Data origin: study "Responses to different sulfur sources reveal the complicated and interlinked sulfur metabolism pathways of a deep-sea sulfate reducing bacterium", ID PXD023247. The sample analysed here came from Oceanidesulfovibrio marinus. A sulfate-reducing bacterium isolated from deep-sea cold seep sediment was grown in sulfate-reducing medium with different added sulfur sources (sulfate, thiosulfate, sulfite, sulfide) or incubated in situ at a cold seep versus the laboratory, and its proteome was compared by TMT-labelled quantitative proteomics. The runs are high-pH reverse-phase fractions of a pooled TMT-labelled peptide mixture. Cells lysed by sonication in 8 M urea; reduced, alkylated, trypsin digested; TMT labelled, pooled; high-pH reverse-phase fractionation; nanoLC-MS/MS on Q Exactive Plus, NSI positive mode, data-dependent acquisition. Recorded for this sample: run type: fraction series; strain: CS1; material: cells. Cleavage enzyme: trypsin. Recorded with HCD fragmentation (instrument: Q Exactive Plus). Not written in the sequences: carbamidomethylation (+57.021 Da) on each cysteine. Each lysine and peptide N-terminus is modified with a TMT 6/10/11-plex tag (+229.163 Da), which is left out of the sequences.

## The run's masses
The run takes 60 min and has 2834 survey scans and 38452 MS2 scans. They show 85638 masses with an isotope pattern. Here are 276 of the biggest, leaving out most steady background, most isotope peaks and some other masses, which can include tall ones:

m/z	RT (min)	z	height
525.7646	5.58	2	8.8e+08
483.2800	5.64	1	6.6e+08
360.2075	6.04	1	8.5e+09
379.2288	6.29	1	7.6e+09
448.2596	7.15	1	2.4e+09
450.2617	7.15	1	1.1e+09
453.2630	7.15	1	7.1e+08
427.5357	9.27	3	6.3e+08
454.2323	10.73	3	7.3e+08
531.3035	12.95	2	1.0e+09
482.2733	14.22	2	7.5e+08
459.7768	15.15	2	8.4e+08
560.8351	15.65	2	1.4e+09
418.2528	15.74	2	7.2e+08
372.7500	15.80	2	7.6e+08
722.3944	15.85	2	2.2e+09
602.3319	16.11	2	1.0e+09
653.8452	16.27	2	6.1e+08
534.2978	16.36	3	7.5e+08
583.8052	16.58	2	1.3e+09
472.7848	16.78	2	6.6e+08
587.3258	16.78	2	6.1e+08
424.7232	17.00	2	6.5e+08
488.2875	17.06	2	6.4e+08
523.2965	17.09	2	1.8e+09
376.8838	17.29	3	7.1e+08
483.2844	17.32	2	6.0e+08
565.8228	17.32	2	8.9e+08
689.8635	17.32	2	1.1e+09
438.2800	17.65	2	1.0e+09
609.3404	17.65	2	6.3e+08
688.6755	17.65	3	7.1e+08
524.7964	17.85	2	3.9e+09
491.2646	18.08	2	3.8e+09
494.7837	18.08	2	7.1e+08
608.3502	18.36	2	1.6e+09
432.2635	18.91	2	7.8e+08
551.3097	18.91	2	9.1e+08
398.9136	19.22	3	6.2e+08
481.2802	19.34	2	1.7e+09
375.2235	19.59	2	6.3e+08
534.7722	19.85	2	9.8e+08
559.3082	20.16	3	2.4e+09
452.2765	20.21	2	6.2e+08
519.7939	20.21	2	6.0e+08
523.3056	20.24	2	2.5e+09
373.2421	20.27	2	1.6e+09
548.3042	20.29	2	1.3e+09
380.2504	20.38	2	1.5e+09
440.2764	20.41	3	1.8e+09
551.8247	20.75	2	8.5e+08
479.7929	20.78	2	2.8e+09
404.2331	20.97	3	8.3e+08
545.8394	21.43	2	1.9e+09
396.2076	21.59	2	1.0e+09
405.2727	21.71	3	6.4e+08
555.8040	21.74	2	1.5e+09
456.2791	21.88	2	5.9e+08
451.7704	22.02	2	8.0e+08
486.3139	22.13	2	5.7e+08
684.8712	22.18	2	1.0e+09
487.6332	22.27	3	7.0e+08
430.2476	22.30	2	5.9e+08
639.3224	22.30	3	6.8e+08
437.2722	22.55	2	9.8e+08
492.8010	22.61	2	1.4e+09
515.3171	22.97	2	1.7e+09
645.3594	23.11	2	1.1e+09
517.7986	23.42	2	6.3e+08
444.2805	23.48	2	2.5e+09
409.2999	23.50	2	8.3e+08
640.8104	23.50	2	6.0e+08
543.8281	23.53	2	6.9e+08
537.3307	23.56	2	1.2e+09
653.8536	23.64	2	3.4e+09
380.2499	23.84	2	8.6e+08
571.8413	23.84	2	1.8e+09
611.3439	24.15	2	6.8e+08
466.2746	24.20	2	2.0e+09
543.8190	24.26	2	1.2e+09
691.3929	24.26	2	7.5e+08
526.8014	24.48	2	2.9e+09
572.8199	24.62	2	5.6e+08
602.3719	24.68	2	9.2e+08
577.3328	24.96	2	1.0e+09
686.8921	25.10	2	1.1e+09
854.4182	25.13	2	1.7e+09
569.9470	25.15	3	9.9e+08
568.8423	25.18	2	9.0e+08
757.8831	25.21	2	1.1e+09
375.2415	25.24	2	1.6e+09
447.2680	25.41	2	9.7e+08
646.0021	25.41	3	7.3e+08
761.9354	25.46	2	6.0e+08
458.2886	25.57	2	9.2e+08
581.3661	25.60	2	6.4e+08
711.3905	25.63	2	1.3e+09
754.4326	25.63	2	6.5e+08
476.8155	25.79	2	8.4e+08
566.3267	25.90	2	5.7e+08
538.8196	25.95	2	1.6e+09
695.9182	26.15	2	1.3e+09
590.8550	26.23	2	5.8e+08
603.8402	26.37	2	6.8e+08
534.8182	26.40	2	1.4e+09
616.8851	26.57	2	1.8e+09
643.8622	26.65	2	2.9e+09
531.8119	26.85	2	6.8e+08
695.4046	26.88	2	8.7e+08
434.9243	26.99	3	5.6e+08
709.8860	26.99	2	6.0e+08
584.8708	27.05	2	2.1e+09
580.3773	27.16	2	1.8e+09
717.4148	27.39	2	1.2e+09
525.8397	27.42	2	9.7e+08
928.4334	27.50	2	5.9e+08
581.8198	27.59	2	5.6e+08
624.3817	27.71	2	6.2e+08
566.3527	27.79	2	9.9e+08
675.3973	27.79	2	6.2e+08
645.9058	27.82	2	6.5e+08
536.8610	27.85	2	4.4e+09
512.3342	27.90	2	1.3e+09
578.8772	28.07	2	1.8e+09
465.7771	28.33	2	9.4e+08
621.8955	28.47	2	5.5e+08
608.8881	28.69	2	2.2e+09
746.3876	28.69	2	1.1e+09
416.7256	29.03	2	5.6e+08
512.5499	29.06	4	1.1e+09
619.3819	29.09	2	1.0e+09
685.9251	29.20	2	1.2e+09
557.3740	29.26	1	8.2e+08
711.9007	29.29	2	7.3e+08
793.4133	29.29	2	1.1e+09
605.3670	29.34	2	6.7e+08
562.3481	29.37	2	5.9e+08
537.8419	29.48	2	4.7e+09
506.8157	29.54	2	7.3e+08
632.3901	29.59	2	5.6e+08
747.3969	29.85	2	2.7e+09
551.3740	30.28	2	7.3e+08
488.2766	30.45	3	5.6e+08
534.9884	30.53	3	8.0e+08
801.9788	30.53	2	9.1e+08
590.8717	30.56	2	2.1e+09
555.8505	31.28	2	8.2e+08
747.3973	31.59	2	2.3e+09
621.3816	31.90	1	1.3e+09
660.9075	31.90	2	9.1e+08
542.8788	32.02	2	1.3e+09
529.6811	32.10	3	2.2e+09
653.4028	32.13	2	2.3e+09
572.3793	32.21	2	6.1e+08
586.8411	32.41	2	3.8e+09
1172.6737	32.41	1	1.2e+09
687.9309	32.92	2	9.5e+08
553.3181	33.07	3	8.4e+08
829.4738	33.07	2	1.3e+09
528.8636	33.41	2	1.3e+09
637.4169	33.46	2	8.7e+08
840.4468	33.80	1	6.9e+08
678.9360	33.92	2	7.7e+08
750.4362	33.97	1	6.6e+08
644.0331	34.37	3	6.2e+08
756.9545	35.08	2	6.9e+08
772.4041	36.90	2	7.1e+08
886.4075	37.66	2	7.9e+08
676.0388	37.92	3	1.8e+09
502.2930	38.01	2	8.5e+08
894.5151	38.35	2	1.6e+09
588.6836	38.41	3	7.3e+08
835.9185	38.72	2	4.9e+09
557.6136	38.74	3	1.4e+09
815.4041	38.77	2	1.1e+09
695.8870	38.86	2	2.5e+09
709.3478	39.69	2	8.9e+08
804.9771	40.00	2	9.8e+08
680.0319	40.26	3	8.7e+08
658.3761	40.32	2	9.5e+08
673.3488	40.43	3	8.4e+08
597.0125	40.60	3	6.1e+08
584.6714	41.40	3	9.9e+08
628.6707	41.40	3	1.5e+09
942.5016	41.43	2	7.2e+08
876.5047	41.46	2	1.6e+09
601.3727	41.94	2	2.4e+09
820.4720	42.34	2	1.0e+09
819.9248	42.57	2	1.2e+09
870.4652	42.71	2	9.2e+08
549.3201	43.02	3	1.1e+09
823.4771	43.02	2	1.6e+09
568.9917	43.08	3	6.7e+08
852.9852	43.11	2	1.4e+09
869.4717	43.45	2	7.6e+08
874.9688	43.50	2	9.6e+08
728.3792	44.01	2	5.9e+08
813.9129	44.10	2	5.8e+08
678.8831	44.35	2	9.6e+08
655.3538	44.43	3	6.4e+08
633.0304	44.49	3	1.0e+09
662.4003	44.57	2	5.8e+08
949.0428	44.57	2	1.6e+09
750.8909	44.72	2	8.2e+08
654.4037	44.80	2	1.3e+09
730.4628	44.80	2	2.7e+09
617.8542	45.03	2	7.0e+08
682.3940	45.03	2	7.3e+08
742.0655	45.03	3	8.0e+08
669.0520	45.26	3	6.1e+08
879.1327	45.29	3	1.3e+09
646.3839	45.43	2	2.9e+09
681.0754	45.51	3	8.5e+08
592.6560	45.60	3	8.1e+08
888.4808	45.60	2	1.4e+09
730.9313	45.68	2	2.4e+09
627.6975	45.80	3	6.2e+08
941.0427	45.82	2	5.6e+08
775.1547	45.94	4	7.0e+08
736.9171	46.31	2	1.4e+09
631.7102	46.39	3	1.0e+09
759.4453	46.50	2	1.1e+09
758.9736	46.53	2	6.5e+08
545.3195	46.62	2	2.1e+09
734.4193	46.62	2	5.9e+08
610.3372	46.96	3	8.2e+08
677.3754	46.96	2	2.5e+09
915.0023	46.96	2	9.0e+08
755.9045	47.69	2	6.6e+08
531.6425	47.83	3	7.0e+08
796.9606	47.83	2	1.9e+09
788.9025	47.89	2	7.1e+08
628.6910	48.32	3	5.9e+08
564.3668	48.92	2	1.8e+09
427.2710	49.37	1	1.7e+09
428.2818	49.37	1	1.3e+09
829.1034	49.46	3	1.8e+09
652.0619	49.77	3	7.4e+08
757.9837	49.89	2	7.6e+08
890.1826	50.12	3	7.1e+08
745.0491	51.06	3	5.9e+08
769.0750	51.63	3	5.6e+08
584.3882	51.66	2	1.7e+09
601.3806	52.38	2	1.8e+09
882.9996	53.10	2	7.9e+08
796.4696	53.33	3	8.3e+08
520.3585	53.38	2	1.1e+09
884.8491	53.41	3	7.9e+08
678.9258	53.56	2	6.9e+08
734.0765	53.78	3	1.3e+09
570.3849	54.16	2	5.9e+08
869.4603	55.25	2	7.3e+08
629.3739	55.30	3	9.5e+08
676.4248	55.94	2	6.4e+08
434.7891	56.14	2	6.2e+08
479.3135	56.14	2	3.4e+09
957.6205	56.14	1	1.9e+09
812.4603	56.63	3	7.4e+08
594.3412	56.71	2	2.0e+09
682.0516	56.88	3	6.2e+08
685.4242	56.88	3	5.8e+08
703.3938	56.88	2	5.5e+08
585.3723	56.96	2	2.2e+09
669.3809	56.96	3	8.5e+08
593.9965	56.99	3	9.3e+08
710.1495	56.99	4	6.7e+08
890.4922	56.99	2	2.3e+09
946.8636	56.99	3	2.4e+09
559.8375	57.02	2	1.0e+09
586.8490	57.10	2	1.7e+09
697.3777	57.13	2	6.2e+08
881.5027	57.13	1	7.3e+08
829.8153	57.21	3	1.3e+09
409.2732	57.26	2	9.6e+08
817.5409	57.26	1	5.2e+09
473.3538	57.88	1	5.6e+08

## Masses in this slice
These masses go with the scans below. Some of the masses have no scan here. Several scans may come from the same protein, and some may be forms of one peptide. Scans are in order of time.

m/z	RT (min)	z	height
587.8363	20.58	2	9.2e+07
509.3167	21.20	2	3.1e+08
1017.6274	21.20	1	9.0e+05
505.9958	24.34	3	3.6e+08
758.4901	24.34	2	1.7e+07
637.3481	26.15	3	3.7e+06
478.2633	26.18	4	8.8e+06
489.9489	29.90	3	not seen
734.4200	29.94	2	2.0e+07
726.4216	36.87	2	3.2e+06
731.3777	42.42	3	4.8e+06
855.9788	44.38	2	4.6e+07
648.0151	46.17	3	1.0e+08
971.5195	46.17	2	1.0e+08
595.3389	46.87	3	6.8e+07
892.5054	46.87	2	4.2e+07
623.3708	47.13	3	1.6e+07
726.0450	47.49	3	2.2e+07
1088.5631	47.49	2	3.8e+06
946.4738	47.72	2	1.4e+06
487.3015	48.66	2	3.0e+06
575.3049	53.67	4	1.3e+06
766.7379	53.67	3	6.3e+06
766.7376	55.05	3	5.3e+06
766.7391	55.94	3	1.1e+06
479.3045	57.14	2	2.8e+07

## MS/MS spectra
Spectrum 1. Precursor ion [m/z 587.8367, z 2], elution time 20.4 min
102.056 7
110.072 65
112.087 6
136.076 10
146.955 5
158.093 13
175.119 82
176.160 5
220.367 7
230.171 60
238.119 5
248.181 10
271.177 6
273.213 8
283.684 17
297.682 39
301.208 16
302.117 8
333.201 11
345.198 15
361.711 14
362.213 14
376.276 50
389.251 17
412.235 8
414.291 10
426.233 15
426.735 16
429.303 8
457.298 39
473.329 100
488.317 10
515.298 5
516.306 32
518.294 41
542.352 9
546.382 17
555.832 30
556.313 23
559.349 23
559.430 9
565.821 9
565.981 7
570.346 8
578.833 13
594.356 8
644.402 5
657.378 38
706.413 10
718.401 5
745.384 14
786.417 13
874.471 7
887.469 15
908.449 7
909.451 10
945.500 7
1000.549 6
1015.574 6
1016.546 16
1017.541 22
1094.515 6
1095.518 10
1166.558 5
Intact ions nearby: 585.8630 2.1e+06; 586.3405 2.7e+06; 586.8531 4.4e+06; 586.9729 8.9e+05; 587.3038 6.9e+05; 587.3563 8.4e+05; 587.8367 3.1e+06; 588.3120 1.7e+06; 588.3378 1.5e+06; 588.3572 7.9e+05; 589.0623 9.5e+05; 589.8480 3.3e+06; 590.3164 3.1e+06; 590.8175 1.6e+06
Matched peaks:
E immonium: 102.056
R-17 immonium: 112.087
y1-17: 158.093
y1: 175.119
cleaved tag: 230.171
y2-17: 271.177
a1: 273.213
b1: 301.208
y3: 389.251
b2: 414.291
y4: 518.294
b3: 542.352
p-18^2: 578.833
b4: 657.378
b5: 786.417
y7: 874.471
b6: 887.469
b7: 1000.549
Ranking: {"ALQDETLR": "very high"}
From: UTP--glucose-1-phosphate uridylyltransferase (galU, A0A6P1ZF85)

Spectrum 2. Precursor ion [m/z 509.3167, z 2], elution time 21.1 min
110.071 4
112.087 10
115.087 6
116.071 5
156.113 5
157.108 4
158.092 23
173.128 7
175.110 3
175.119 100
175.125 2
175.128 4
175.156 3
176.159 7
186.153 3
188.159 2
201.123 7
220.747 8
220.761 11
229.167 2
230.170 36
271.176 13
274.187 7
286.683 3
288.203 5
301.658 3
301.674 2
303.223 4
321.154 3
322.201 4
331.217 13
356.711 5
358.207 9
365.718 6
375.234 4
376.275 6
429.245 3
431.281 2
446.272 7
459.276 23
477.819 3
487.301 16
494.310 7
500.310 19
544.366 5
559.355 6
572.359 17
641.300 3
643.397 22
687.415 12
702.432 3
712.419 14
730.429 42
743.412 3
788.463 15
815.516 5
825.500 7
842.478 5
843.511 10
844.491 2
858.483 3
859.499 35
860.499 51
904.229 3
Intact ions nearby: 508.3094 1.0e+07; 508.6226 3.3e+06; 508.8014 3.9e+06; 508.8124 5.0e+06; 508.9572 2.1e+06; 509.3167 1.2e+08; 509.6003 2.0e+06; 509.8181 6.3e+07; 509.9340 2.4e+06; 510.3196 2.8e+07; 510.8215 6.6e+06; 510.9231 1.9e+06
Matched peaks:
R-17 immonium: 112.087
y1-18: 157.108
y1-17: 158.092
internal-SL-28: 173.128
y1: 175.119
internal-SL: 201.123
cleaved tag: 230.170
y2-17: 271.176
y2: 288.203
a1: 303.223
b1: 331.217
y3-17: 358.207
y3: 375.234
y4-17: 429.245
a2: 431.281
y4: 446.272
b2: 459.276
p-18^2: 500.310
a3: 544.366
y5: 559.355
b3: 572.359
b4: 643.397
y6: 687.415
a5: 702.432
b5-18: 712.419
b5: 730.429
a6: 815.516
b6-18: 825.500
b6: 843.511
Ranking: {"TQIASLR": "very high"}
From: Tol-pal system protein YbgF (ygbF, A0A6P1ZIG2)

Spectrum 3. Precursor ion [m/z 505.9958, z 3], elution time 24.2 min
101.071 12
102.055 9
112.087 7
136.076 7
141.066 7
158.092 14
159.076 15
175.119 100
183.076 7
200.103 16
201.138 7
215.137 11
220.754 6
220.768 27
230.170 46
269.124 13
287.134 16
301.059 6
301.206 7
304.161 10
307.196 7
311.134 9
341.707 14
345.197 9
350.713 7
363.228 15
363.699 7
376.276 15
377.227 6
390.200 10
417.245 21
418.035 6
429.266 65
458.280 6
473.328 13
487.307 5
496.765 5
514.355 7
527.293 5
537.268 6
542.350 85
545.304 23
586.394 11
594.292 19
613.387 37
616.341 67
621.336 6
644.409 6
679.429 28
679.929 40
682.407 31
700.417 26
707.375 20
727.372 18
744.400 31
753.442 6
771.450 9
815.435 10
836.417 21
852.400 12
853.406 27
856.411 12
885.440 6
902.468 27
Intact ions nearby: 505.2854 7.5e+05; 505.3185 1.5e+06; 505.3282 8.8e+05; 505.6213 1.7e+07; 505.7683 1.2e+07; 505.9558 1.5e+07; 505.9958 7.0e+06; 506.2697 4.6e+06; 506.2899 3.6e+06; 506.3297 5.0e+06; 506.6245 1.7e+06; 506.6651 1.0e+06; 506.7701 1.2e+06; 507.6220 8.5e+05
Matched peaks:
E immonium: 102.055
cleaved tag: 230.170
b1: 345.197
y1: 376.276
b2: 458.280
y2: 473.328
y6^2: 586.394
Ranking: {"DLVEKPK": "high"}
From: UTP--glucose-1-phosphate uridylyltransferase (galU, A0A6P1ZF85)
Probable co-eluting peptide: AQLASAQAQLER, 3+, precursor 505.62. Ions: y1 175.119, y2 304.161, y3 417.245, b2 429.266, b3 542.350, y4 545.304, b4 613.387, y5 616.341, b5 700.417, y6 744.400, b6 771.450, y7 815.435, y8 902.468

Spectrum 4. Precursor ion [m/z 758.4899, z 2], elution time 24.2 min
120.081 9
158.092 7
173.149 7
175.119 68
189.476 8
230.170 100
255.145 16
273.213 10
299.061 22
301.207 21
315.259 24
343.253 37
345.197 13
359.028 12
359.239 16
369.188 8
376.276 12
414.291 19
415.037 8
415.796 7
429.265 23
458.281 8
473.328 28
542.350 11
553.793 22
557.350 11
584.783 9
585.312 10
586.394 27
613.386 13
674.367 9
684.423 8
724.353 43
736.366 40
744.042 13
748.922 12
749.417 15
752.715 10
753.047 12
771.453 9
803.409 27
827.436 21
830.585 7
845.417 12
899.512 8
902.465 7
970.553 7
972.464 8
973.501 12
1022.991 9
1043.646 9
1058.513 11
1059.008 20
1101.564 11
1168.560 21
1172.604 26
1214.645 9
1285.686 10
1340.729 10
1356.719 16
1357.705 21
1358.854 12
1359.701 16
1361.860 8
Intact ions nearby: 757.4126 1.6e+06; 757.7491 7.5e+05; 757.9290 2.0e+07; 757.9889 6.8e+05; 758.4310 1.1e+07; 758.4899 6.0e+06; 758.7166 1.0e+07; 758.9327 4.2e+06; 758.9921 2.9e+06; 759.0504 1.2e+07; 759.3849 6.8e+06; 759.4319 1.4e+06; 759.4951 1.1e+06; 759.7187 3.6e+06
The same neutral mass as scan 3, in a different charge state and at about the same time. Recurring here: scan 3's b1, b2, y1, y2 and y6^2.
Matched peaks:
cleaved tag: 230.170
b1: 345.197
y1: 376.276
b2: 458.281
y2: 473.328
b3: 557.350
y6^2: 586.394
y3: 830.585
b5: 1043.646
Ranking: {"DLVEKPK": "high"}
From: UTP--glucose-1-phosphate uridylyltransferase (galU, A0A6P1ZF85)
Probable co-eluting peptide: AQLASAQAQLER, 2+, precursor 757.93. Ions: y1 175.119, b2 429.265, b3 542.350, b4 613.386, b6 771.453, b7 899.512, y8 902.465, b8 970.553, y9 973.501, y11 1214.645, b11 1340.729

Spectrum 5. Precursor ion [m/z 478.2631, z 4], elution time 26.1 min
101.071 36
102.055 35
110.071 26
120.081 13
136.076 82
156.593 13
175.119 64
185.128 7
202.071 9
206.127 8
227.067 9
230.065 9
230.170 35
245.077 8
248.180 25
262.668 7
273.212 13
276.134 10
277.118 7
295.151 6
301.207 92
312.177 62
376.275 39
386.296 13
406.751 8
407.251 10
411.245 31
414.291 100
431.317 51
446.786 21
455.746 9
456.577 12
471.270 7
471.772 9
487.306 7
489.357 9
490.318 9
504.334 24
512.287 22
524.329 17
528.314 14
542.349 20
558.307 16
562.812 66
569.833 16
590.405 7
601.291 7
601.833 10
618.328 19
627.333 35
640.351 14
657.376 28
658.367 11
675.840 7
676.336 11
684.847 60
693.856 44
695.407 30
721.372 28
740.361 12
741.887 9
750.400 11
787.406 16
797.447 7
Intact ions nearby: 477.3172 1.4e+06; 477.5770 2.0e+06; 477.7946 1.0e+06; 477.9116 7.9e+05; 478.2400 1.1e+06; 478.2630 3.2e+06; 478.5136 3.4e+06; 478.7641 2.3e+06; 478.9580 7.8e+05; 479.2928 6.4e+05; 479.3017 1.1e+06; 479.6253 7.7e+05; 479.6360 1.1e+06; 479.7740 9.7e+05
Relative to scan 1, this peptide measures about 735.36 Da heavier. The peaks in common include scan 1's b1, b2, b3, b4 and y1.
Matched peaks:
Q immonium: 101.071
E immonium: 102.055
H immonium: 110.071
y2^2: 156.593
y1: 175.119
y3^2: 206.127
internal-DE-18: 227.067
cleaved tag: 230.170
internal-DE: 245.077
y4^2: 262.668
a1: 273.212
y2-17: 295.151
b1: 301.207
y2: 312.177
a2: 386.296
y3: 411.245
b2: 414.291
y7^2: 455.746
y8^2: 512.287
y4: 524.329
b3: 542.349
y9^2: 562.812
y10-18^2: 618.328
y10^2: 627.333
b4-17: 640.351
b4: 657.376
y11-18^2: 675.840
y11-17^2: 676.336
y11^2: 684.847
b10^2: 693.856
y12-17^2: 740.361
b11-17^2: 741.887
b11^2: 750.400
Ranking: {"ALQDETLRDDLVHR": "very high"}
From: UTP--glucose-1-phosphate uridylyltransferase (galU, A0A6P1ZF85)

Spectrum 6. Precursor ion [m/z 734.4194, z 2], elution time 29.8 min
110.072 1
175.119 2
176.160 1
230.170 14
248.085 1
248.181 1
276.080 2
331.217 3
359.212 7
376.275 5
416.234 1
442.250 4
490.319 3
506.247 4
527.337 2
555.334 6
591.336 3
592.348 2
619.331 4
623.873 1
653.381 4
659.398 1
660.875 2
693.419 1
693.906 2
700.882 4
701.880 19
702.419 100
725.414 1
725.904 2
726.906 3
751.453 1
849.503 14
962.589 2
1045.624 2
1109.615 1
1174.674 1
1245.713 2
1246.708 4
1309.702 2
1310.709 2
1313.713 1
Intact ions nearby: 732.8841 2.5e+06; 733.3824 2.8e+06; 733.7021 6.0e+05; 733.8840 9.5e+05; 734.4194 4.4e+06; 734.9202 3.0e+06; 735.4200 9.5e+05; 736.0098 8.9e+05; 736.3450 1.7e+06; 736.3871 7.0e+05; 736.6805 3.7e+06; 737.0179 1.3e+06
Matched peaks:
cleaved tag: 230.170
a1: 331.217
b1: 359.212
y1: 376.275
b2-64: 442.250
y2: 490.319
b2: 506.247
b3-64: 555.334
a3: 591.336
b3: 619.331
y3: 653.381
p-64^2: 702.419
p-18^2: 725.414
p-17^2: 725.904
b5-64: 751.453
y5: 849.503
y6: 962.589
y7-64: 1045.624
y7: 1109.615
Ranking: {"EM[+15.9949]LPVYNK": "very high"}
From: UTP--glucose-1-phosphate uridylyltransferase (galU, A0A6P1ZF85)

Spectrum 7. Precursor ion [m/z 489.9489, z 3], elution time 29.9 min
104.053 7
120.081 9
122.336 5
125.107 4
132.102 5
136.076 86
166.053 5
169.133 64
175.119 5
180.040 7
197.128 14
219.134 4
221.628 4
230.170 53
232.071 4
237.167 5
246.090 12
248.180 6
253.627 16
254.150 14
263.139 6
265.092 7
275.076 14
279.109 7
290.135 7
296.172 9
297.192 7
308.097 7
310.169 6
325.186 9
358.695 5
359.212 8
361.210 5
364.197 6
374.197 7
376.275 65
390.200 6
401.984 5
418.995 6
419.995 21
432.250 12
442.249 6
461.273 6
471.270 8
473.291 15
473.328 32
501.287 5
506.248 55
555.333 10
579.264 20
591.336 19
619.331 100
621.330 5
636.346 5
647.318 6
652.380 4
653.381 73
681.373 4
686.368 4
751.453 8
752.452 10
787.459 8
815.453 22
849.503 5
Same neutral mass as scan 6, at another charge and at about the same time. The peaks in common include that scan's b1, b2, b3, y1, y3 and y5.
Matched peaks:
M immonium: 104.053
Y immonium: 136.076
internal-PV-28: 169.133
internal-PV: 197.128
cleaved tag: 230.170
internal-VY: 263.139
b1: 359.212
y1: 376.275
b2-64: 442.249
y2-17: 473.291
b2: 506.248
b3-64: 555.333
a3: 591.336
b3: 619.331
y3: 653.381
b5-64: 751.453
y4: 752.452
a5: 787.459
b5: 815.453
y5: 849.503
Ranking: {"EM[+15.9949]LPVYNK": "very high"}
From: UTP--glucose-1-phosphate uridylyltransferase (galU, A0A6P1ZF85)

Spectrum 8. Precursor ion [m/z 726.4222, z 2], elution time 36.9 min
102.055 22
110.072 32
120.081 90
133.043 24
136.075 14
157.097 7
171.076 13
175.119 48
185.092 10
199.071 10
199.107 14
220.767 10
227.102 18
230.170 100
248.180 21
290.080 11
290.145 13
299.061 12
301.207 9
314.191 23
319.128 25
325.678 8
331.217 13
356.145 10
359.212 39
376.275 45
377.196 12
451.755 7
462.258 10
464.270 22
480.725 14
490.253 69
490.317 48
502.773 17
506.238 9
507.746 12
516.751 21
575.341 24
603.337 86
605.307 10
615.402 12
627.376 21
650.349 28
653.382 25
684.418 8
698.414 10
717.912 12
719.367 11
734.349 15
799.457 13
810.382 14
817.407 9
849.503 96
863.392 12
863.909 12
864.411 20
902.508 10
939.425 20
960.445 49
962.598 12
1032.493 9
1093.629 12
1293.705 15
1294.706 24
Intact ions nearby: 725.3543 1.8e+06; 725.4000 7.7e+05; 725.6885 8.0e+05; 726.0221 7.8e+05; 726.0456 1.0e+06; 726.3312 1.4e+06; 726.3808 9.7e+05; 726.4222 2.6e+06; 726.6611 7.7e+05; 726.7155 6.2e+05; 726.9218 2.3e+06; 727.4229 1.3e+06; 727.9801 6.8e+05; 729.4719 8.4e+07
Relative to scan 6, this peptide measures about 15.99 Da lighter. Recurring here: scan 6's b1, y1, y2, y3 and y5. Shifted by that mass: scan 6's b2 to 490.253, b3 to 603.337, y7 to 1093.629.
Matched peaks:
E immonium: 102.055
Y immonium: 136.075
cleaved tag: 230.170
a1: 331.217
b1: 359.212
y1: 376.275
a2: 462.258
b2: 490.253
y2: 490.317
a3: 575.341
b3: 603.337
y3: 653.382
p-17^2: 717.912
b5: 799.457
y5: 849.503
y7: 1093.629
Ranking: {"EMLPVYNK": "very high"}
From: UTP--glucose-1-phosphate uridylyltransferase (galU, A0A6P1ZF85)

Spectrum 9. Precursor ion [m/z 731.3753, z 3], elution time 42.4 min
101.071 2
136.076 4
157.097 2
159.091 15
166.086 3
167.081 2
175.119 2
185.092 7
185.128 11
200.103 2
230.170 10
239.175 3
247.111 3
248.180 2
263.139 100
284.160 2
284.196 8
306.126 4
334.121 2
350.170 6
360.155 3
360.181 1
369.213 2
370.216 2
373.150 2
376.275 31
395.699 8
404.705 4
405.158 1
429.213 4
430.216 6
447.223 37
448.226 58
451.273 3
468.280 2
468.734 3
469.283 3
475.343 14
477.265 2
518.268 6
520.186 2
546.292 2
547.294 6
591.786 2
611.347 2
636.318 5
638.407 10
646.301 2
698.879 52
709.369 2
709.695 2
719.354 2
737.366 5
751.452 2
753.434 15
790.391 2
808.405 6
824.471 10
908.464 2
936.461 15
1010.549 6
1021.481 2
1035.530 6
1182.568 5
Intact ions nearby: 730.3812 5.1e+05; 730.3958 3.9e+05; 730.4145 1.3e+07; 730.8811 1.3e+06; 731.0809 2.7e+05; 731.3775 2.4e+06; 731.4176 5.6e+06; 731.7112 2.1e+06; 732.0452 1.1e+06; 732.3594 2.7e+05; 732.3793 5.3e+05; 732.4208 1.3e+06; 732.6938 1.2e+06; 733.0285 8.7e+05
Matched peaks:
Q immonium: 101.071
Y immonium: 136.076
W immonium: 159.091
cleaved tag: 230.170
internal-WAD: 373.150
y1: 376.275
internal-M[+15.9949]WA: 405.158
y2: 475.343
internal-M[+15.9949]WAD: 520.186
b3: 636.318
y3: 638.407
a4: 709.369
b4-18: 719.354
b4: 737.366
y4: 753.434
b5-18: 790.391
b5: 808.405
y5: 824.471
a6: 908.464
b6: 936.461
y6: 1010.549
b7: 1035.530
b8: 1182.568
Ranking: {"NYETAQVM[+15.9949]WADYVK": "very high"}
From: Tol-pal system protein YbgF (ygbF, A0A6P1ZIG2)

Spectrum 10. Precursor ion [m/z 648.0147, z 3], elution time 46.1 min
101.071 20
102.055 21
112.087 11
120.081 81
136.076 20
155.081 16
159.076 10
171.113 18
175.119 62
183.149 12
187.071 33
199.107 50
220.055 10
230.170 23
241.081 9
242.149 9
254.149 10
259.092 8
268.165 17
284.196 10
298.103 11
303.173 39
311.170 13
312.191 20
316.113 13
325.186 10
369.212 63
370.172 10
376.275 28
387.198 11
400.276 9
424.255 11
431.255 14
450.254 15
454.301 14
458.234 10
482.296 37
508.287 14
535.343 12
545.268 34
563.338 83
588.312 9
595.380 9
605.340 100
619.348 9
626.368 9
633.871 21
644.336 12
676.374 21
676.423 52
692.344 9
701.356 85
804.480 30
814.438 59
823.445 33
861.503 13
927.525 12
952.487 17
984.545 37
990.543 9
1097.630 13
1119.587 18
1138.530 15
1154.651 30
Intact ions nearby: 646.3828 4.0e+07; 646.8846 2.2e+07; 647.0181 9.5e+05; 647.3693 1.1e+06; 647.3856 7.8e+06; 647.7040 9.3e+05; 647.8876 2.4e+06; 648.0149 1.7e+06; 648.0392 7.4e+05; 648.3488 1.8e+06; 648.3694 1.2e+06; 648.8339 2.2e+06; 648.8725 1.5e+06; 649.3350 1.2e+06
Matched peaks:
Q immonium: 101.071
E immonium: 102.055
R-17 immonium: 112.087
F immonium: 120.081
Y immonium: 136.076
internal-PG: 155.081
internal-GE-28: 159.076
internal-GI: 171.113
y1: 175.119
internal-GE: 187.071
cleaved tag: 230.170
internal-EE-18: 241.081
internal-IQ: 242.149
internal-EE: 259.092
internal-PGL: 268.165
internal-GII: 284.196
internal-GEE-18: 298.103
y5^2: 303.173
internal-GEE: 316.113
b2: 450.254
y4: 508.287
a3: 535.343
b3: 563.338
y5-17: 588.312
y5: 605.340
y6: 676.374
b4: 676.423
b5: 804.480
y7: 823.445
b6: 861.503
y8: 952.487
b7: 990.543
b8: 1119.587
Ranking: {"YGIIQGEEFAPGLYR": "very high"}
From: UTP--glucose-1-phosphate uridylyltransferase (galU, A0A6P1ZF85)

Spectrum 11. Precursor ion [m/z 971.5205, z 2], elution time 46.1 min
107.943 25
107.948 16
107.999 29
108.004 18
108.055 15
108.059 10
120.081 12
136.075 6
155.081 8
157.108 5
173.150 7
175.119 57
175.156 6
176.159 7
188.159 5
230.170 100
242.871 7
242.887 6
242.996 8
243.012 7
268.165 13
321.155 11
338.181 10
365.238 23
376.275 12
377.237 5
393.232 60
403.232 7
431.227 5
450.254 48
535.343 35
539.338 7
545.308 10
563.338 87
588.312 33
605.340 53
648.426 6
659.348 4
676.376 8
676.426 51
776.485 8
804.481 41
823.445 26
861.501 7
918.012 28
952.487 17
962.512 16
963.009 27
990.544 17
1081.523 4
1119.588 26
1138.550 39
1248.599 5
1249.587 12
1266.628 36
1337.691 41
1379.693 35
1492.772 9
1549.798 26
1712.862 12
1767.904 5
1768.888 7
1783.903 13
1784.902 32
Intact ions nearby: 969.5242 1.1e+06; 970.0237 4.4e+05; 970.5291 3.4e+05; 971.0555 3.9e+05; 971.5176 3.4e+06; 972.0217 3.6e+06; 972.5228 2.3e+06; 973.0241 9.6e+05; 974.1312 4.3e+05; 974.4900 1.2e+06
The same neutral mass as scan 10, in a different charge state and at about the same time. The peaks in common include scan 10's b6, b7, b8, y1, y5, y6, y7 and y8.
Matched peaks:
F immonium: 120.081
Y immonium: 136.075
internal-PG: 155.081
y1-18: 157.108
y1: 175.119
cleaved tag: 230.170
internal-PGL: 268.165
y2-17: 321.155
y2: 338.181
a1: 365.238
b1: 393.232
internal-PGLY: 431.227
b2: 450.254
a3: 535.343
b3: 563.338
y5-17: 588.312
y5: 605.340
a4: 648.426
y6-17: 659.348
y6: 676.376
b4: 676.426
a5: 776.485
b5: 804.481
y7: 823.445
b6: 861.501
y8: 952.487
p-18^2: 962.512
p-17^2: 963.009
b7: 990.544
y9: 1081.523
b8: 1119.588
y10: 1138.550
y11-18: 1248.599
y11-17: 1249.587
b10: 1337.691
y12: 1379.693
y13: 1492.772
y14: 1549.798
b14: 1767.904
Ranking: {"YGIIQGEEFAPGLYR": "very high"}
From: UTP--glucose-1-phosphate uridylyltransferase (galU, A0A6P1ZF85)

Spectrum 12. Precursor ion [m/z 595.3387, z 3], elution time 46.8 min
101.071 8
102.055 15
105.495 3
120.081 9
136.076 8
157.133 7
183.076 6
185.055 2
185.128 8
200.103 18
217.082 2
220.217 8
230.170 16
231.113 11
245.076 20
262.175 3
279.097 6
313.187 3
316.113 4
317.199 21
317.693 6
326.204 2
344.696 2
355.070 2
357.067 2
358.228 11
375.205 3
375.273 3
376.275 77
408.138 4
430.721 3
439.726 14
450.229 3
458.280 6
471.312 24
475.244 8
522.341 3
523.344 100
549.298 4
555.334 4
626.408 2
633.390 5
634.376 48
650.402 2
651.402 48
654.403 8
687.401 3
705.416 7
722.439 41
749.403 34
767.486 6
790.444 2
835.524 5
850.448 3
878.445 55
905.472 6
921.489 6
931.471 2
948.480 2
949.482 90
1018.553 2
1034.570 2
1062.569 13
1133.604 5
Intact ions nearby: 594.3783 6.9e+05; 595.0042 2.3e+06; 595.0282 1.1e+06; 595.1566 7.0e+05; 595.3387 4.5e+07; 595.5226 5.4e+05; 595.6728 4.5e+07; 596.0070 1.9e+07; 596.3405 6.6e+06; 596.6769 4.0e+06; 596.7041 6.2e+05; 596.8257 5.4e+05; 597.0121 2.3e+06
Matched peaks:
Q immonium: 101.071
E immonium: 102.055
F immonium: 120.081
Y immonium: 136.076
internal-AL-28: 157.133
internal-AL: 185.128
internal-AQ: 200.103
internal-DE-28: 217.082
cleaved tag: 230.170
internal-DE: 245.076
y2^2: 262.175
internal-YD: 279.097
internal-LAQ: 313.187
internal-DEA: 316.113
y3-17^2: 317.693
y3^2: 326.204
b1: 358.228
y1: 376.275
internal-YDE: 408.138
b2: 471.312
y2: 523.344
y3-18: 633.390
b3: 634.376
y3: 651.402
y4-17: 705.416
y4: 722.439
b4: 749.403
y5: 835.524
a5: 850.448
b5: 878.445
a6: 921.489
b6-18: 931.471
b6: 949.482
a7: 1034.570
b7: 1062.569
b8: 1133.604
Ranking: {"QLYDEALAQFK": "very high"}
From: Tol-pal system protein YbgF (ygbF, A0A6P1ZIG2)

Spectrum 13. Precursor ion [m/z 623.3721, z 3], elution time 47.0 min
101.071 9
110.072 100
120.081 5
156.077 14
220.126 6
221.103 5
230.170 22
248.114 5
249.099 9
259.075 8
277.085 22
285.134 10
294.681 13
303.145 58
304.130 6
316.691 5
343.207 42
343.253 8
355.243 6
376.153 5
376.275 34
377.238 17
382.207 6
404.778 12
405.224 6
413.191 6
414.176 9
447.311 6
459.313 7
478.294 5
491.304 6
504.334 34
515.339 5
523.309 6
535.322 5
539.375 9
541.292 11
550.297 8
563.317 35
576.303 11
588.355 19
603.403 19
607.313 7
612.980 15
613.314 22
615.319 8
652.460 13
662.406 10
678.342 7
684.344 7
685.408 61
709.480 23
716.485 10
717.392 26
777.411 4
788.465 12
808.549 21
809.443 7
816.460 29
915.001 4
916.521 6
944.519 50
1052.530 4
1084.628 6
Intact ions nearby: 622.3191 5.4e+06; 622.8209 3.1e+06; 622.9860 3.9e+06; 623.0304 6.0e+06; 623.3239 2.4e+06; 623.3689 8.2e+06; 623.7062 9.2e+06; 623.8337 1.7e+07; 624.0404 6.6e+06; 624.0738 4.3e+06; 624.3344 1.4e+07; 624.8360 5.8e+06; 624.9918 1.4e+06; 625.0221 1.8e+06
Matched peaks:
cleaved tag: 230.170
y3^2: 294.681
internal-GVM[+15.9949]: 304.130
y4^2: 343.207
b1: 343.253
internal-VM[+15.9949]E: 376.153
y1: 376.275
y2: 491.304
b3: 539.375
y3: 588.355
b4: 652.460
y4: 685.408
b5: 709.480
b6: 808.549
b8: 1084.628
Ranking: {"LPVIGVM[+15.9949]EVPPDK": "very high"}
From: UTP--glucose-1-phosphate uridylyltransferase (galU, A0A6P1ZF85)

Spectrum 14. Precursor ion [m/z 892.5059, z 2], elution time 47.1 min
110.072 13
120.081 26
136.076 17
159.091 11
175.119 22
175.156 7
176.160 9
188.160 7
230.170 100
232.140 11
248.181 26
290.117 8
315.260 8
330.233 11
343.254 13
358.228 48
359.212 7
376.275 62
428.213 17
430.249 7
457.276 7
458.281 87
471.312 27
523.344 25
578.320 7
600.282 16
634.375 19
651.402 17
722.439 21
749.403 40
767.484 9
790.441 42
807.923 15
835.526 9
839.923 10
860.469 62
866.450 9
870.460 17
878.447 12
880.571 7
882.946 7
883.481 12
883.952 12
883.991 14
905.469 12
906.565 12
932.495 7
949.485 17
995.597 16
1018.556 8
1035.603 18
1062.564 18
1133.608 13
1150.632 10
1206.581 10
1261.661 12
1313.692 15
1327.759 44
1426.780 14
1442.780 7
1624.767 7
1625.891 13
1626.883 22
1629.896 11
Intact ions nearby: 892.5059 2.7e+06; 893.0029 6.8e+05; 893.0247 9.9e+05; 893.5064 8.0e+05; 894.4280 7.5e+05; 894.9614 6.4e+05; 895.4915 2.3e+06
Same neutral mass as scan 12, at another charge and at about the same time. Recurring here: that scan's b6, b7, b8, y1, y2, y3, y4 and y5.
Matched peaks:
F immonium: 120.081
Y immonium: 136.076
cleaved tag: 230.170
a1: 330.233
b1: 358.228
y1: 376.275
b2: 471.312
y2: 523.344
b3: 634.375
y3: 651.402
y4: 722.439
b4: 749.403
y5: 835.526
b5: 878.447
p-17^2: 883.991
y6: 906.565
b6: 949.485
y7: 1035.603
b7: 1062.564
b8: 1133.608
y8: 1150.632
b9: 1261.661
y9: 1313.692
y10: 1426.780
Ranking: {"QLYDEALAQFK": "very high"}
From: Tol-pal system protein YbgF (ygbF, A0A6P1ZIG2)

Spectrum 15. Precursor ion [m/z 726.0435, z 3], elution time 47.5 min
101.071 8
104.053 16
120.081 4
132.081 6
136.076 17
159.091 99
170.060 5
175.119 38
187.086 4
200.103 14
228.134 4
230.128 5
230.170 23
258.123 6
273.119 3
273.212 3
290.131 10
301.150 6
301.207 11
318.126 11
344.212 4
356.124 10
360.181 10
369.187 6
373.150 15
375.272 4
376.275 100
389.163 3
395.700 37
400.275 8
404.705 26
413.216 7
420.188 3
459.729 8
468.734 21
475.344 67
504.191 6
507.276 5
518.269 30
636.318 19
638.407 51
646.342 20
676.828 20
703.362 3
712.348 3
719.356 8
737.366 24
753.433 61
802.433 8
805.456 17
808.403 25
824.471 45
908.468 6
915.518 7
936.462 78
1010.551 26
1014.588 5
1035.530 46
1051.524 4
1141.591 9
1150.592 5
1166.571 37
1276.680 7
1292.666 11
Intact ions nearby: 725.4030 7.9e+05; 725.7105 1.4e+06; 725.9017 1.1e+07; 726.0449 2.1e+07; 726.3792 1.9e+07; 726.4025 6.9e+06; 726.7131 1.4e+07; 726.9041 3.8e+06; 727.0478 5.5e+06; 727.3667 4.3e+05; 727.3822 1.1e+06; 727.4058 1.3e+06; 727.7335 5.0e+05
Compared with scan 9, the neutral mass is about 16.00 Da lighter. The peaks in common include that scan's b6, b7, y1, y2, y3, y4, y5 and y6. Shifted by that mass: scan 9's b8 to 1166.571.
Matched peaks:
Q immonium: 101.071
M immonium: 104.053
Y immonium: 136.076
W immonium: 159.091
internal-AQ: 200.103
internal-QV: 228.134
internal-WA-28: 230.128
cleaved tag: 230.170
internal-WA: 258.123
internal-MW-28: 290.131
internal-TAQ: 301.150
internal-MW: 318.126
b1: 344.212
internal-WAD: 373.150
y1: 376.275
internal-MWA: 389.163
y2: 475.344
internal-MWAD: 504.191
b2: 507.276
b3: 636.318
y3: 638.407
b4-18: 719.356
b4: 737.366
y4: 753.433
b5: 808.403
y5: 824.471
a6: 908.468
b6: 936.462
y6: 1010.551
b7: 1035.530
y7: 1141.591
b8: 1166.571
Ranking: {"NYETAQVMWADYVK": "very high"}
From: Tol-pal system protein YbgF (ygbF, A0A6P1ZIG2)
Probable co-eluting peptide: AVMDGVLVFDR, 2+, precursor 725.90. Ions: y1 175.119, b2 400.275, b4 646.342, b5 703.362, b6 802.433, y7 805.456, b7 915.518, b8 1014.588, y9 1051.524, y10 1150.592, b10 1276.680

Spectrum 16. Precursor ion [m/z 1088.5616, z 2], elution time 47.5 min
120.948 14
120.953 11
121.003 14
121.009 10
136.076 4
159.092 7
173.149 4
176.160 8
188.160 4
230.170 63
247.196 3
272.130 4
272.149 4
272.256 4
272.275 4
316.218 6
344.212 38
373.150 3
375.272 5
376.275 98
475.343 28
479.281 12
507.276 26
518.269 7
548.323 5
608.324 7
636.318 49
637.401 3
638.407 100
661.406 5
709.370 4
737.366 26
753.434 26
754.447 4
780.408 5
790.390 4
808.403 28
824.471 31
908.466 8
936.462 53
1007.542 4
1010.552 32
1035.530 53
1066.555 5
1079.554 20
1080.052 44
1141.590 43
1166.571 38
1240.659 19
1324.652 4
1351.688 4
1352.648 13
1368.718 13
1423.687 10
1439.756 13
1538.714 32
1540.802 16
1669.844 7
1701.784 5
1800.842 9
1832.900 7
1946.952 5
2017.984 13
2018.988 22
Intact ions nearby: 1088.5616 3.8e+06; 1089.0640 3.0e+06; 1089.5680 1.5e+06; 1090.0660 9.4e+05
Same neutral mass as scan 15, in a different charge state and at about the same time. Shared peaks include scan 15's b8, y1, y2, y3, y4, y5, y6 and y7.
Matched peaks:
Y immonium: 136.076
W immonium: 159.092
cleaved tag: 230.170
a1: 316.218
b1: 344.212
internal-WAD: 373.150
y1: 376.275
y2: 475.343
a2: 479.281
b2: 507.276
a3: 608.324
b3: 636.318
y3: 638.407
a4: 709.370
b4: 737.366
y4: 753.434
a5: 780.408
b5-18: 790.390
b5: 808.403
y5: 824.471
a6: 908.466
b6: 936.462
a7: 1007.542
y6: 1010.552
b7: 1035.530
p-18^2: 1079.554
p-17^2: 1080.052
y7: 1141.590
b8: 1166.571
y8: 1240.659
a9: 1324.652
y9-17: 1351.688
b9: 1352.648
y9: 1368.718
b10: 1423.687
y10: 1439.756
b11: 1538.714
y11: 1540.802
y12: 1669.844
b12: 1701.784
b13: 1800.842
y13: 1832.900
Ranking: {"NYETAQVMWADYVK": "very high"}
From: Tol-pal system protein YbgF (ygbF, A0A6P1ZIG2)

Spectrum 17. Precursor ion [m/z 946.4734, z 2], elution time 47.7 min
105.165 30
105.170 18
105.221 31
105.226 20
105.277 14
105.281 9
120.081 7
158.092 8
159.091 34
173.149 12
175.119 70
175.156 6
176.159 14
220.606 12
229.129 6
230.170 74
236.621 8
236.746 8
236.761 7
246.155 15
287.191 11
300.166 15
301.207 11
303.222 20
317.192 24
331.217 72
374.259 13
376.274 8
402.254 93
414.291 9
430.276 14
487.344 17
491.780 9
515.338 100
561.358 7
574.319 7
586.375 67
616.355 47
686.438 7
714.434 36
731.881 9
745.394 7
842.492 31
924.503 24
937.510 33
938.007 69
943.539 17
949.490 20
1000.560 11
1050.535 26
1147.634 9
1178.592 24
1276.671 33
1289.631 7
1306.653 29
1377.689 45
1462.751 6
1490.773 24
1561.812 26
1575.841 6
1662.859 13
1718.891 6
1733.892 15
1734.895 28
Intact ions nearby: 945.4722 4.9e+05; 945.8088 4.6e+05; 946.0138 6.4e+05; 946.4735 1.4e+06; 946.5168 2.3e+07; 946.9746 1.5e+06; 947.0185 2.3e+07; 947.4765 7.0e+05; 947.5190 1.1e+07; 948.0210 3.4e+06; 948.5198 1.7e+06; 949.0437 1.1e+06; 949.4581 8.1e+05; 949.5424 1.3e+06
Matched peaks: no ion series assigned
Ranking: no confident match

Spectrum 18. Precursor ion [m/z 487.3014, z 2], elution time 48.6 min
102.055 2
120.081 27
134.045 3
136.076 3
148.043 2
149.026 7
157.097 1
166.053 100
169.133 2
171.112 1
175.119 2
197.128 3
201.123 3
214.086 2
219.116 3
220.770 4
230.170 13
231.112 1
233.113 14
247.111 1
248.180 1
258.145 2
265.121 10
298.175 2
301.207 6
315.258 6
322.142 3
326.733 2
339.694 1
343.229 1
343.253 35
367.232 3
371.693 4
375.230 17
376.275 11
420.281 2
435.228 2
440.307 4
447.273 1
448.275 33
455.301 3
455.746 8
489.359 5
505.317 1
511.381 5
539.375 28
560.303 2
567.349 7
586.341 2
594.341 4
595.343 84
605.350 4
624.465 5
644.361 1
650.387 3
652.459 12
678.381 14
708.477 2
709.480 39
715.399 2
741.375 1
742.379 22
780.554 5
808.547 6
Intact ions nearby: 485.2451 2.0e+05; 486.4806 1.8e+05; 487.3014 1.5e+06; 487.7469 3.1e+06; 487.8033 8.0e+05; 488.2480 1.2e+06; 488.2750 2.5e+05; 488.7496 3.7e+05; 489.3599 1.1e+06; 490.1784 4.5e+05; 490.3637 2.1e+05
Compared with scan 13, the neutral mass is about 894.51 Da lighter. The peaks in common include scan 13's b1, b3, b4, b5 and b6.
Matched peaks:
y1-64: 102.055
y1-18: 148.043
internal-GV: 157.097
y1: 166.053
internal-PV-28: 169.133
internal-IG: 171.112
internal-PV: 197.128
y2-64: 201.123
cleaved tag: 230.170
y2-18: 247.111
y3-64: 258.145
y2: 265.121
a1: 315.258
y3: 322.142
b1: 343.253
internal-PVIG: 367.232
y4: 435.228
b2: 440.307
p-64^2: 455.301
a3: 511.381
b3: 539.375
y6-64: 567.349
a4: 624.465
b4: 652.459
b5: 709.480
a6: 780.554
b6: 808.547
Ranking: {"LPVIGVM[+15.9949]": "very high"}
From: UTP--glucose-1-phosphate uridylyltransferase (galU, A0A6P1ZF85)

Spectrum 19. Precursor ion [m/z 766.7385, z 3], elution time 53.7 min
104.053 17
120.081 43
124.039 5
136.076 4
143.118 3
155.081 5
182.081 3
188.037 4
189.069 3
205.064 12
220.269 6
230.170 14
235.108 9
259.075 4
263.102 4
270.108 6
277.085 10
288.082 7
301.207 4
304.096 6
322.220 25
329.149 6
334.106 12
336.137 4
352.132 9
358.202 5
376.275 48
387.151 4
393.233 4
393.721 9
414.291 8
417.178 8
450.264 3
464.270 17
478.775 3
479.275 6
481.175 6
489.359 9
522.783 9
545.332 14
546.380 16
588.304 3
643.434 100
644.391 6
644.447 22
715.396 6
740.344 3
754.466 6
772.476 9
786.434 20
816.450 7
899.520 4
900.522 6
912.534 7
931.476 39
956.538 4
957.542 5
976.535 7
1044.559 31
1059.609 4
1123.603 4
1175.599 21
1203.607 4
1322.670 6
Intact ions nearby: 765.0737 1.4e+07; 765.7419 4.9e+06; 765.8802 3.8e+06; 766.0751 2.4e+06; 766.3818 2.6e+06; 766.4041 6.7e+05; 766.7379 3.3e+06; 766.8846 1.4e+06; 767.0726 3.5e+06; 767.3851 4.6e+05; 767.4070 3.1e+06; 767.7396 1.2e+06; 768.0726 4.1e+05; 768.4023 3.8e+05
Matched peaks:
M immonium: 104.053
F immonium: 120.081
internal-PG: 155.081
internal-GM[+15.9949]: 205.064
cleaved tag: 230.170
internal-M[+15.9949]E-18: 259.075
internal-M[+15.9949]E: 277.085
internal-GDD: 288.082
b1: 301.207
y4^2: 322.220
internal-GM[+15.9949]E: 334.106
internal-MFG: 336.137
internal-FGM[+15.9949]: 352.132
y1: 376.275
internal-VGDD: 387.151
b2: 414.291
internal-FGM[+15.9949]E: 481.175
y2: 489.359
b3: 545.332
y3: 546.380
y4: 643.434
y5-18: 754.466
y5: 772.476
b6: 816.450
y7-64: 912.534
b7: 931.476
y7: 976.535
b8: 1044.559
y8-64: 1059.609
y8: 1123.603
b9: 1175.599
b10: 1322.670
Ranking: {"AIMVGDDLMFGM[+15.9949]EPGIK": "very high"}
From: UTP--glucose-1-phosphate uridylyltransferase (galU, A0A6P1ZF85)

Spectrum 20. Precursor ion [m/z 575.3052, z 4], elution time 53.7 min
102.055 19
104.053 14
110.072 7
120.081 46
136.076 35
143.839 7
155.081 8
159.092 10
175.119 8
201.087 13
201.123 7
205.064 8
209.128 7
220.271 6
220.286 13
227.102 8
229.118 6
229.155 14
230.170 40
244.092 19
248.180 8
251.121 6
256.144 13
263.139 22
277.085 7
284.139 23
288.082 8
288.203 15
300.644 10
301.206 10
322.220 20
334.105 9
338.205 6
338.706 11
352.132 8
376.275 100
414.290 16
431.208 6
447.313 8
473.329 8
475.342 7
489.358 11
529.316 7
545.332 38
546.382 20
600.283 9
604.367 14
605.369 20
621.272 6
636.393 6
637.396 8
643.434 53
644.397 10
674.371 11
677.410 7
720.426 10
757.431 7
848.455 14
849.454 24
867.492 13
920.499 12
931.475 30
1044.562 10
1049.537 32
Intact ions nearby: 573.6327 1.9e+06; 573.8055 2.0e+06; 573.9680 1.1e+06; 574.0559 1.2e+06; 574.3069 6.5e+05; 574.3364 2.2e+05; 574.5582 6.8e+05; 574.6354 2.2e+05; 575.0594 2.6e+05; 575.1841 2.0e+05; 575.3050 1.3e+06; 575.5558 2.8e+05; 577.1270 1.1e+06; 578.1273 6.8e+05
Same neutral mass as scan 19, at another charge and at about the same time. Shared peaks include that scan's b3, b7, b8, y1, y2, y3, y4 and y4^2.
Matched peaks:
E immonium: 102.055
M immonium: 104.053
F immonium: 120.081
cleaved tag: 230.170
internal-GDD: 288.082
b1: 301.206
y4^2: 322.220
internal-GM[+15.9949]E: 334.105
internal-FGM[+15.9949]: 352.132
y1: 376.275
b2: 414.290
y2: 489.358
b3: 545.332
y3: 546.382
y4: 643.434
b4: 644.397
b7: 931.475
b8: 1044.562
Ranking: {"AIMVGDDLMFGM[+15.9949]EPGIK": "low", "AIMVGDDLM[+15.9949]FGMEPGIK": "low"}
From: UTP--glucose-1-phosphate uridylyltransferase (galU, A0A6P1ZF85)

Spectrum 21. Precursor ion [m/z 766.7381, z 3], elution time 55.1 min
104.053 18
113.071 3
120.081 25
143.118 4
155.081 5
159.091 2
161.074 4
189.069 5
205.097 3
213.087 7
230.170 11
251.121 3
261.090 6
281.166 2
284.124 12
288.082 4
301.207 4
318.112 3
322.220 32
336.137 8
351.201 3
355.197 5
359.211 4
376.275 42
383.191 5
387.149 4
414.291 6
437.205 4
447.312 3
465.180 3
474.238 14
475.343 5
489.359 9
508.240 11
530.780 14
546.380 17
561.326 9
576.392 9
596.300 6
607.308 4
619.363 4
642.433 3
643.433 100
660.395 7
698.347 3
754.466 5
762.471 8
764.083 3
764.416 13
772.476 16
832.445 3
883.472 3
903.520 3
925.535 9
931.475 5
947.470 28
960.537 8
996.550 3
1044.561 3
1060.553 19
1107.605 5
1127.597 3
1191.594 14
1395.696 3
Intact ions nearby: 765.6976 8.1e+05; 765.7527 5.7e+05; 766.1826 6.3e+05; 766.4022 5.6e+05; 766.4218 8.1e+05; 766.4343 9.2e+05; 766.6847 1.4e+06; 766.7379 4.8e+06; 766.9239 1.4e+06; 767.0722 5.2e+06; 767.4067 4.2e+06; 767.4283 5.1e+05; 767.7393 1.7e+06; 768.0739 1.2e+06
The same precursor as scan 19. A modification may sit on another residue here, which would move the fragments between the two sites. Recurring here: scan 19's b1, b2, y1, y2, y3, y4, y4^2 and y5.
Matched peaks:
M immonium: 104.053
F immonium: 120.081
internal-PG: 155.081
internal-GM-28: 161.074
internal-GM: 189.069
internal-FG: 205.097
cleaved tag: 230.170
internal-ME: 261.090
internal-EPG: 284.124
internal-GDD: 288.082
b1: 301.207
internal-GME: 318.112
y4^2: 322.220
internal-MFG: 336.137
y1: 376.275
internal-VGDD: 387.149
b2: 414.291
internal-FGME: 465.180
y2: 489.359
y3: 546.380
b3: 561.326
y4: 643.433
b4: 660.395
y5-18: 754.466
y5: 772.476
b6: 832.445
b7-64: 883.472
y6: 903.520
b7: 947.470
y7: 960.537
b8-64: 996.550
b8: 1060.553
y8: 1107.605
b9-64: 1127.597
b9: 1191.594
Ranking: {"AIM[+15.9949]VGDDLMFGMEPGIK": "very high"}
From: UTP--glucose-1-phosphate uridylyltransferase (galU, A0A6P1ZF85)

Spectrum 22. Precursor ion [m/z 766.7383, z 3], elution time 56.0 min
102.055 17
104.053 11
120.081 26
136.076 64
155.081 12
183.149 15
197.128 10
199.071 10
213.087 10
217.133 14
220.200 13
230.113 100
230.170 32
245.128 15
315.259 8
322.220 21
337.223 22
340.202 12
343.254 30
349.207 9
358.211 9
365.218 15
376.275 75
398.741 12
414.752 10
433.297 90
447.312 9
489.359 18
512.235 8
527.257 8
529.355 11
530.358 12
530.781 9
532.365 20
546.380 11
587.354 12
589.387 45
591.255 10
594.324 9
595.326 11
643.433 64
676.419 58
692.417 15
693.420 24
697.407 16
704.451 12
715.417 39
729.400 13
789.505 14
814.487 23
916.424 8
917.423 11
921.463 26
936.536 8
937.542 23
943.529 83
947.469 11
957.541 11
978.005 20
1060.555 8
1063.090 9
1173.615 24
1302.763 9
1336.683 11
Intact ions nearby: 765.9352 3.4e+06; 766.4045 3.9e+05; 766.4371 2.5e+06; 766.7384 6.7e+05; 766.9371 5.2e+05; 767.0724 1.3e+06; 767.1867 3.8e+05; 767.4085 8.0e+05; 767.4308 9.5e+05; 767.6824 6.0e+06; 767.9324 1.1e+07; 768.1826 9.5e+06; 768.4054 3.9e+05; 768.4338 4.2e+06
Same precursor as scan 21. Recurring here: scan 21's b7, b8, y1, y2, y3, y4 and y4^2.
Matched peaks:
E immonium: 102.055
M immonium: 104.053
F immonium: 120.081
cleaved tag: 230.170
y4^2: 322.220
y1: 376.275
y2: 489.359
y3-17: 529.355
y3: 546.380
y4: 643.433
b7: 947.469
b8: 1060.555
Ranking: {"AIM[+15.9949]VGDDLMFGMEPGIK": "moderate"}
From: UTP--glucose-1-phosphate uridylyltransferase (galU, A0A6P1ZF85), if the peptide is right

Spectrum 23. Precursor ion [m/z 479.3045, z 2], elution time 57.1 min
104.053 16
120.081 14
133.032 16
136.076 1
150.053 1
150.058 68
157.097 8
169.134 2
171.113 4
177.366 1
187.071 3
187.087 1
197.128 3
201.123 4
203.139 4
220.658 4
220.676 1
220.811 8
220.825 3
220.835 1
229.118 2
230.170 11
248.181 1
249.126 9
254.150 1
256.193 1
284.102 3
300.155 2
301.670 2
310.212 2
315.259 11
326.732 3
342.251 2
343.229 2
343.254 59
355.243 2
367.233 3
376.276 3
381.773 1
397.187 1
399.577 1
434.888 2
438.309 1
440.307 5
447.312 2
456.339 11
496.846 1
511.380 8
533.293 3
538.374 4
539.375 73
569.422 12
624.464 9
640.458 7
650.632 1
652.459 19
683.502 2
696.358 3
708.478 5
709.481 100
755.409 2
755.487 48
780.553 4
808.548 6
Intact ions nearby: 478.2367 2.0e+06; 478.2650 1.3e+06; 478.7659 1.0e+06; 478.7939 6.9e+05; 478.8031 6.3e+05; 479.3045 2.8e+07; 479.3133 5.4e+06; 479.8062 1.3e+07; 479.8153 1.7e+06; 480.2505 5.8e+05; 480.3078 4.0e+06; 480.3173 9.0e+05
Against scan 18, this peptide measures about 15.99 Da lighter. Recurring here: scan 18's b1, b2, b3, b4, b5 and b6. Moved by the same mass: that scan's y1 to 150.058, y2 to 249.126.
Matched peaks:
M immonium: 104.053
y1: 150.058
internal-GV: 157.097
internal-PV-28: 169.134
internal-IG: 171.113
internal-PV: 197.128
cleaved tag: 230.170
y2: 249.126
internal-PVI: 310.212
a1: 315.259
b1: 343.254
internal-PVIG: 367.233
b2: 440.307
a3: 511.380
b3: 539.375
a4: 624.464
b4: 652.459
b5: 709.481
a6: 780.553
b6: 808.548
Ranking: {"LPVIGVM": "very high"}
From: UTP--glucose-1-phosphate uridylyltransferase (galU, A0A6P1ZF85)

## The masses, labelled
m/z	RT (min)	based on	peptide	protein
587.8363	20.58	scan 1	ALQDETLR	galU
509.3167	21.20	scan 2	TQIASLR	ygbF
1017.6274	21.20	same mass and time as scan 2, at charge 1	TQIASLR	ygbF
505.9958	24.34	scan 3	DLVEKPK	galU
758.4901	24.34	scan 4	DLVEKPK	galU
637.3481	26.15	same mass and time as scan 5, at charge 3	ALQDETLRDDLVHR	galU
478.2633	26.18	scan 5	ALQDETLRDDLVHR	galU
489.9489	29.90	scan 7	EM[+15.9949]LPVYNK	galU
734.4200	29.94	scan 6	EM[+15.9949]LPVYNK	galU
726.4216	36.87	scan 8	EMLPVYNK	galU
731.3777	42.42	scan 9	NYETAQVM[+15.9949]WADYVK	ygbF
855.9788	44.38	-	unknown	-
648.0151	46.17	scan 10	YGIIQGEEFAPGLYR	galU
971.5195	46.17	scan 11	YGIIQGEEFAPGLYR	galU
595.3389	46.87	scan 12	QLYDEALAQFK	ygbF
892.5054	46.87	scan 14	QLYDEALAQFK	ygbF
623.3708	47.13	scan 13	LPVIGVM[+15.9949]EVPPDK	galU
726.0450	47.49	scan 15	NYETAQVMWADYVK	ygbF
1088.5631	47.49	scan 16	NYETAQVMWADYVK	ygbF
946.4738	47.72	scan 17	unknown	-
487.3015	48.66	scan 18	LPVIGVM[+15.9949]	galU
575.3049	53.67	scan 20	AIMVGDDLMFGM[+15.9949]EPGIK (site uncertain)	galU
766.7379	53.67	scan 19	AIMVGDDLMFGM[+15.9949]EPGIK	galU
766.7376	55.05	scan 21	AIM[+15.9949]VGDDLMFGMEPGIK	galU
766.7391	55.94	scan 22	AIM[+15.9949]VGDDLMFGMEPGIK (uncertain)	galU, if the peptide is right
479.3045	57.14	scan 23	LPVIGVM	galU

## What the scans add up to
- Scans 1, 3, 4, 5, 6, 7, 8, 10, 11, 13, 18, 19, 20, 21 and 23: 8 peptides of UTP--glucose-1-phosphate uridylyltransferase (galU, A0A6P1ZF85). These scans cover residues 27-34, 126-142, 153-165, 169-183, 186-192 and 268-281 of its 289 residues. Scan 22 may belong here too.
- Scans 2, 9, 12, 14, 15 and 16: 3 peptides of Tol-pal system protein YbgF (ygbF, A0A6P1ZIG2). These scans cover residues 63-69, 152-162 and 165-178 of its 271 residues.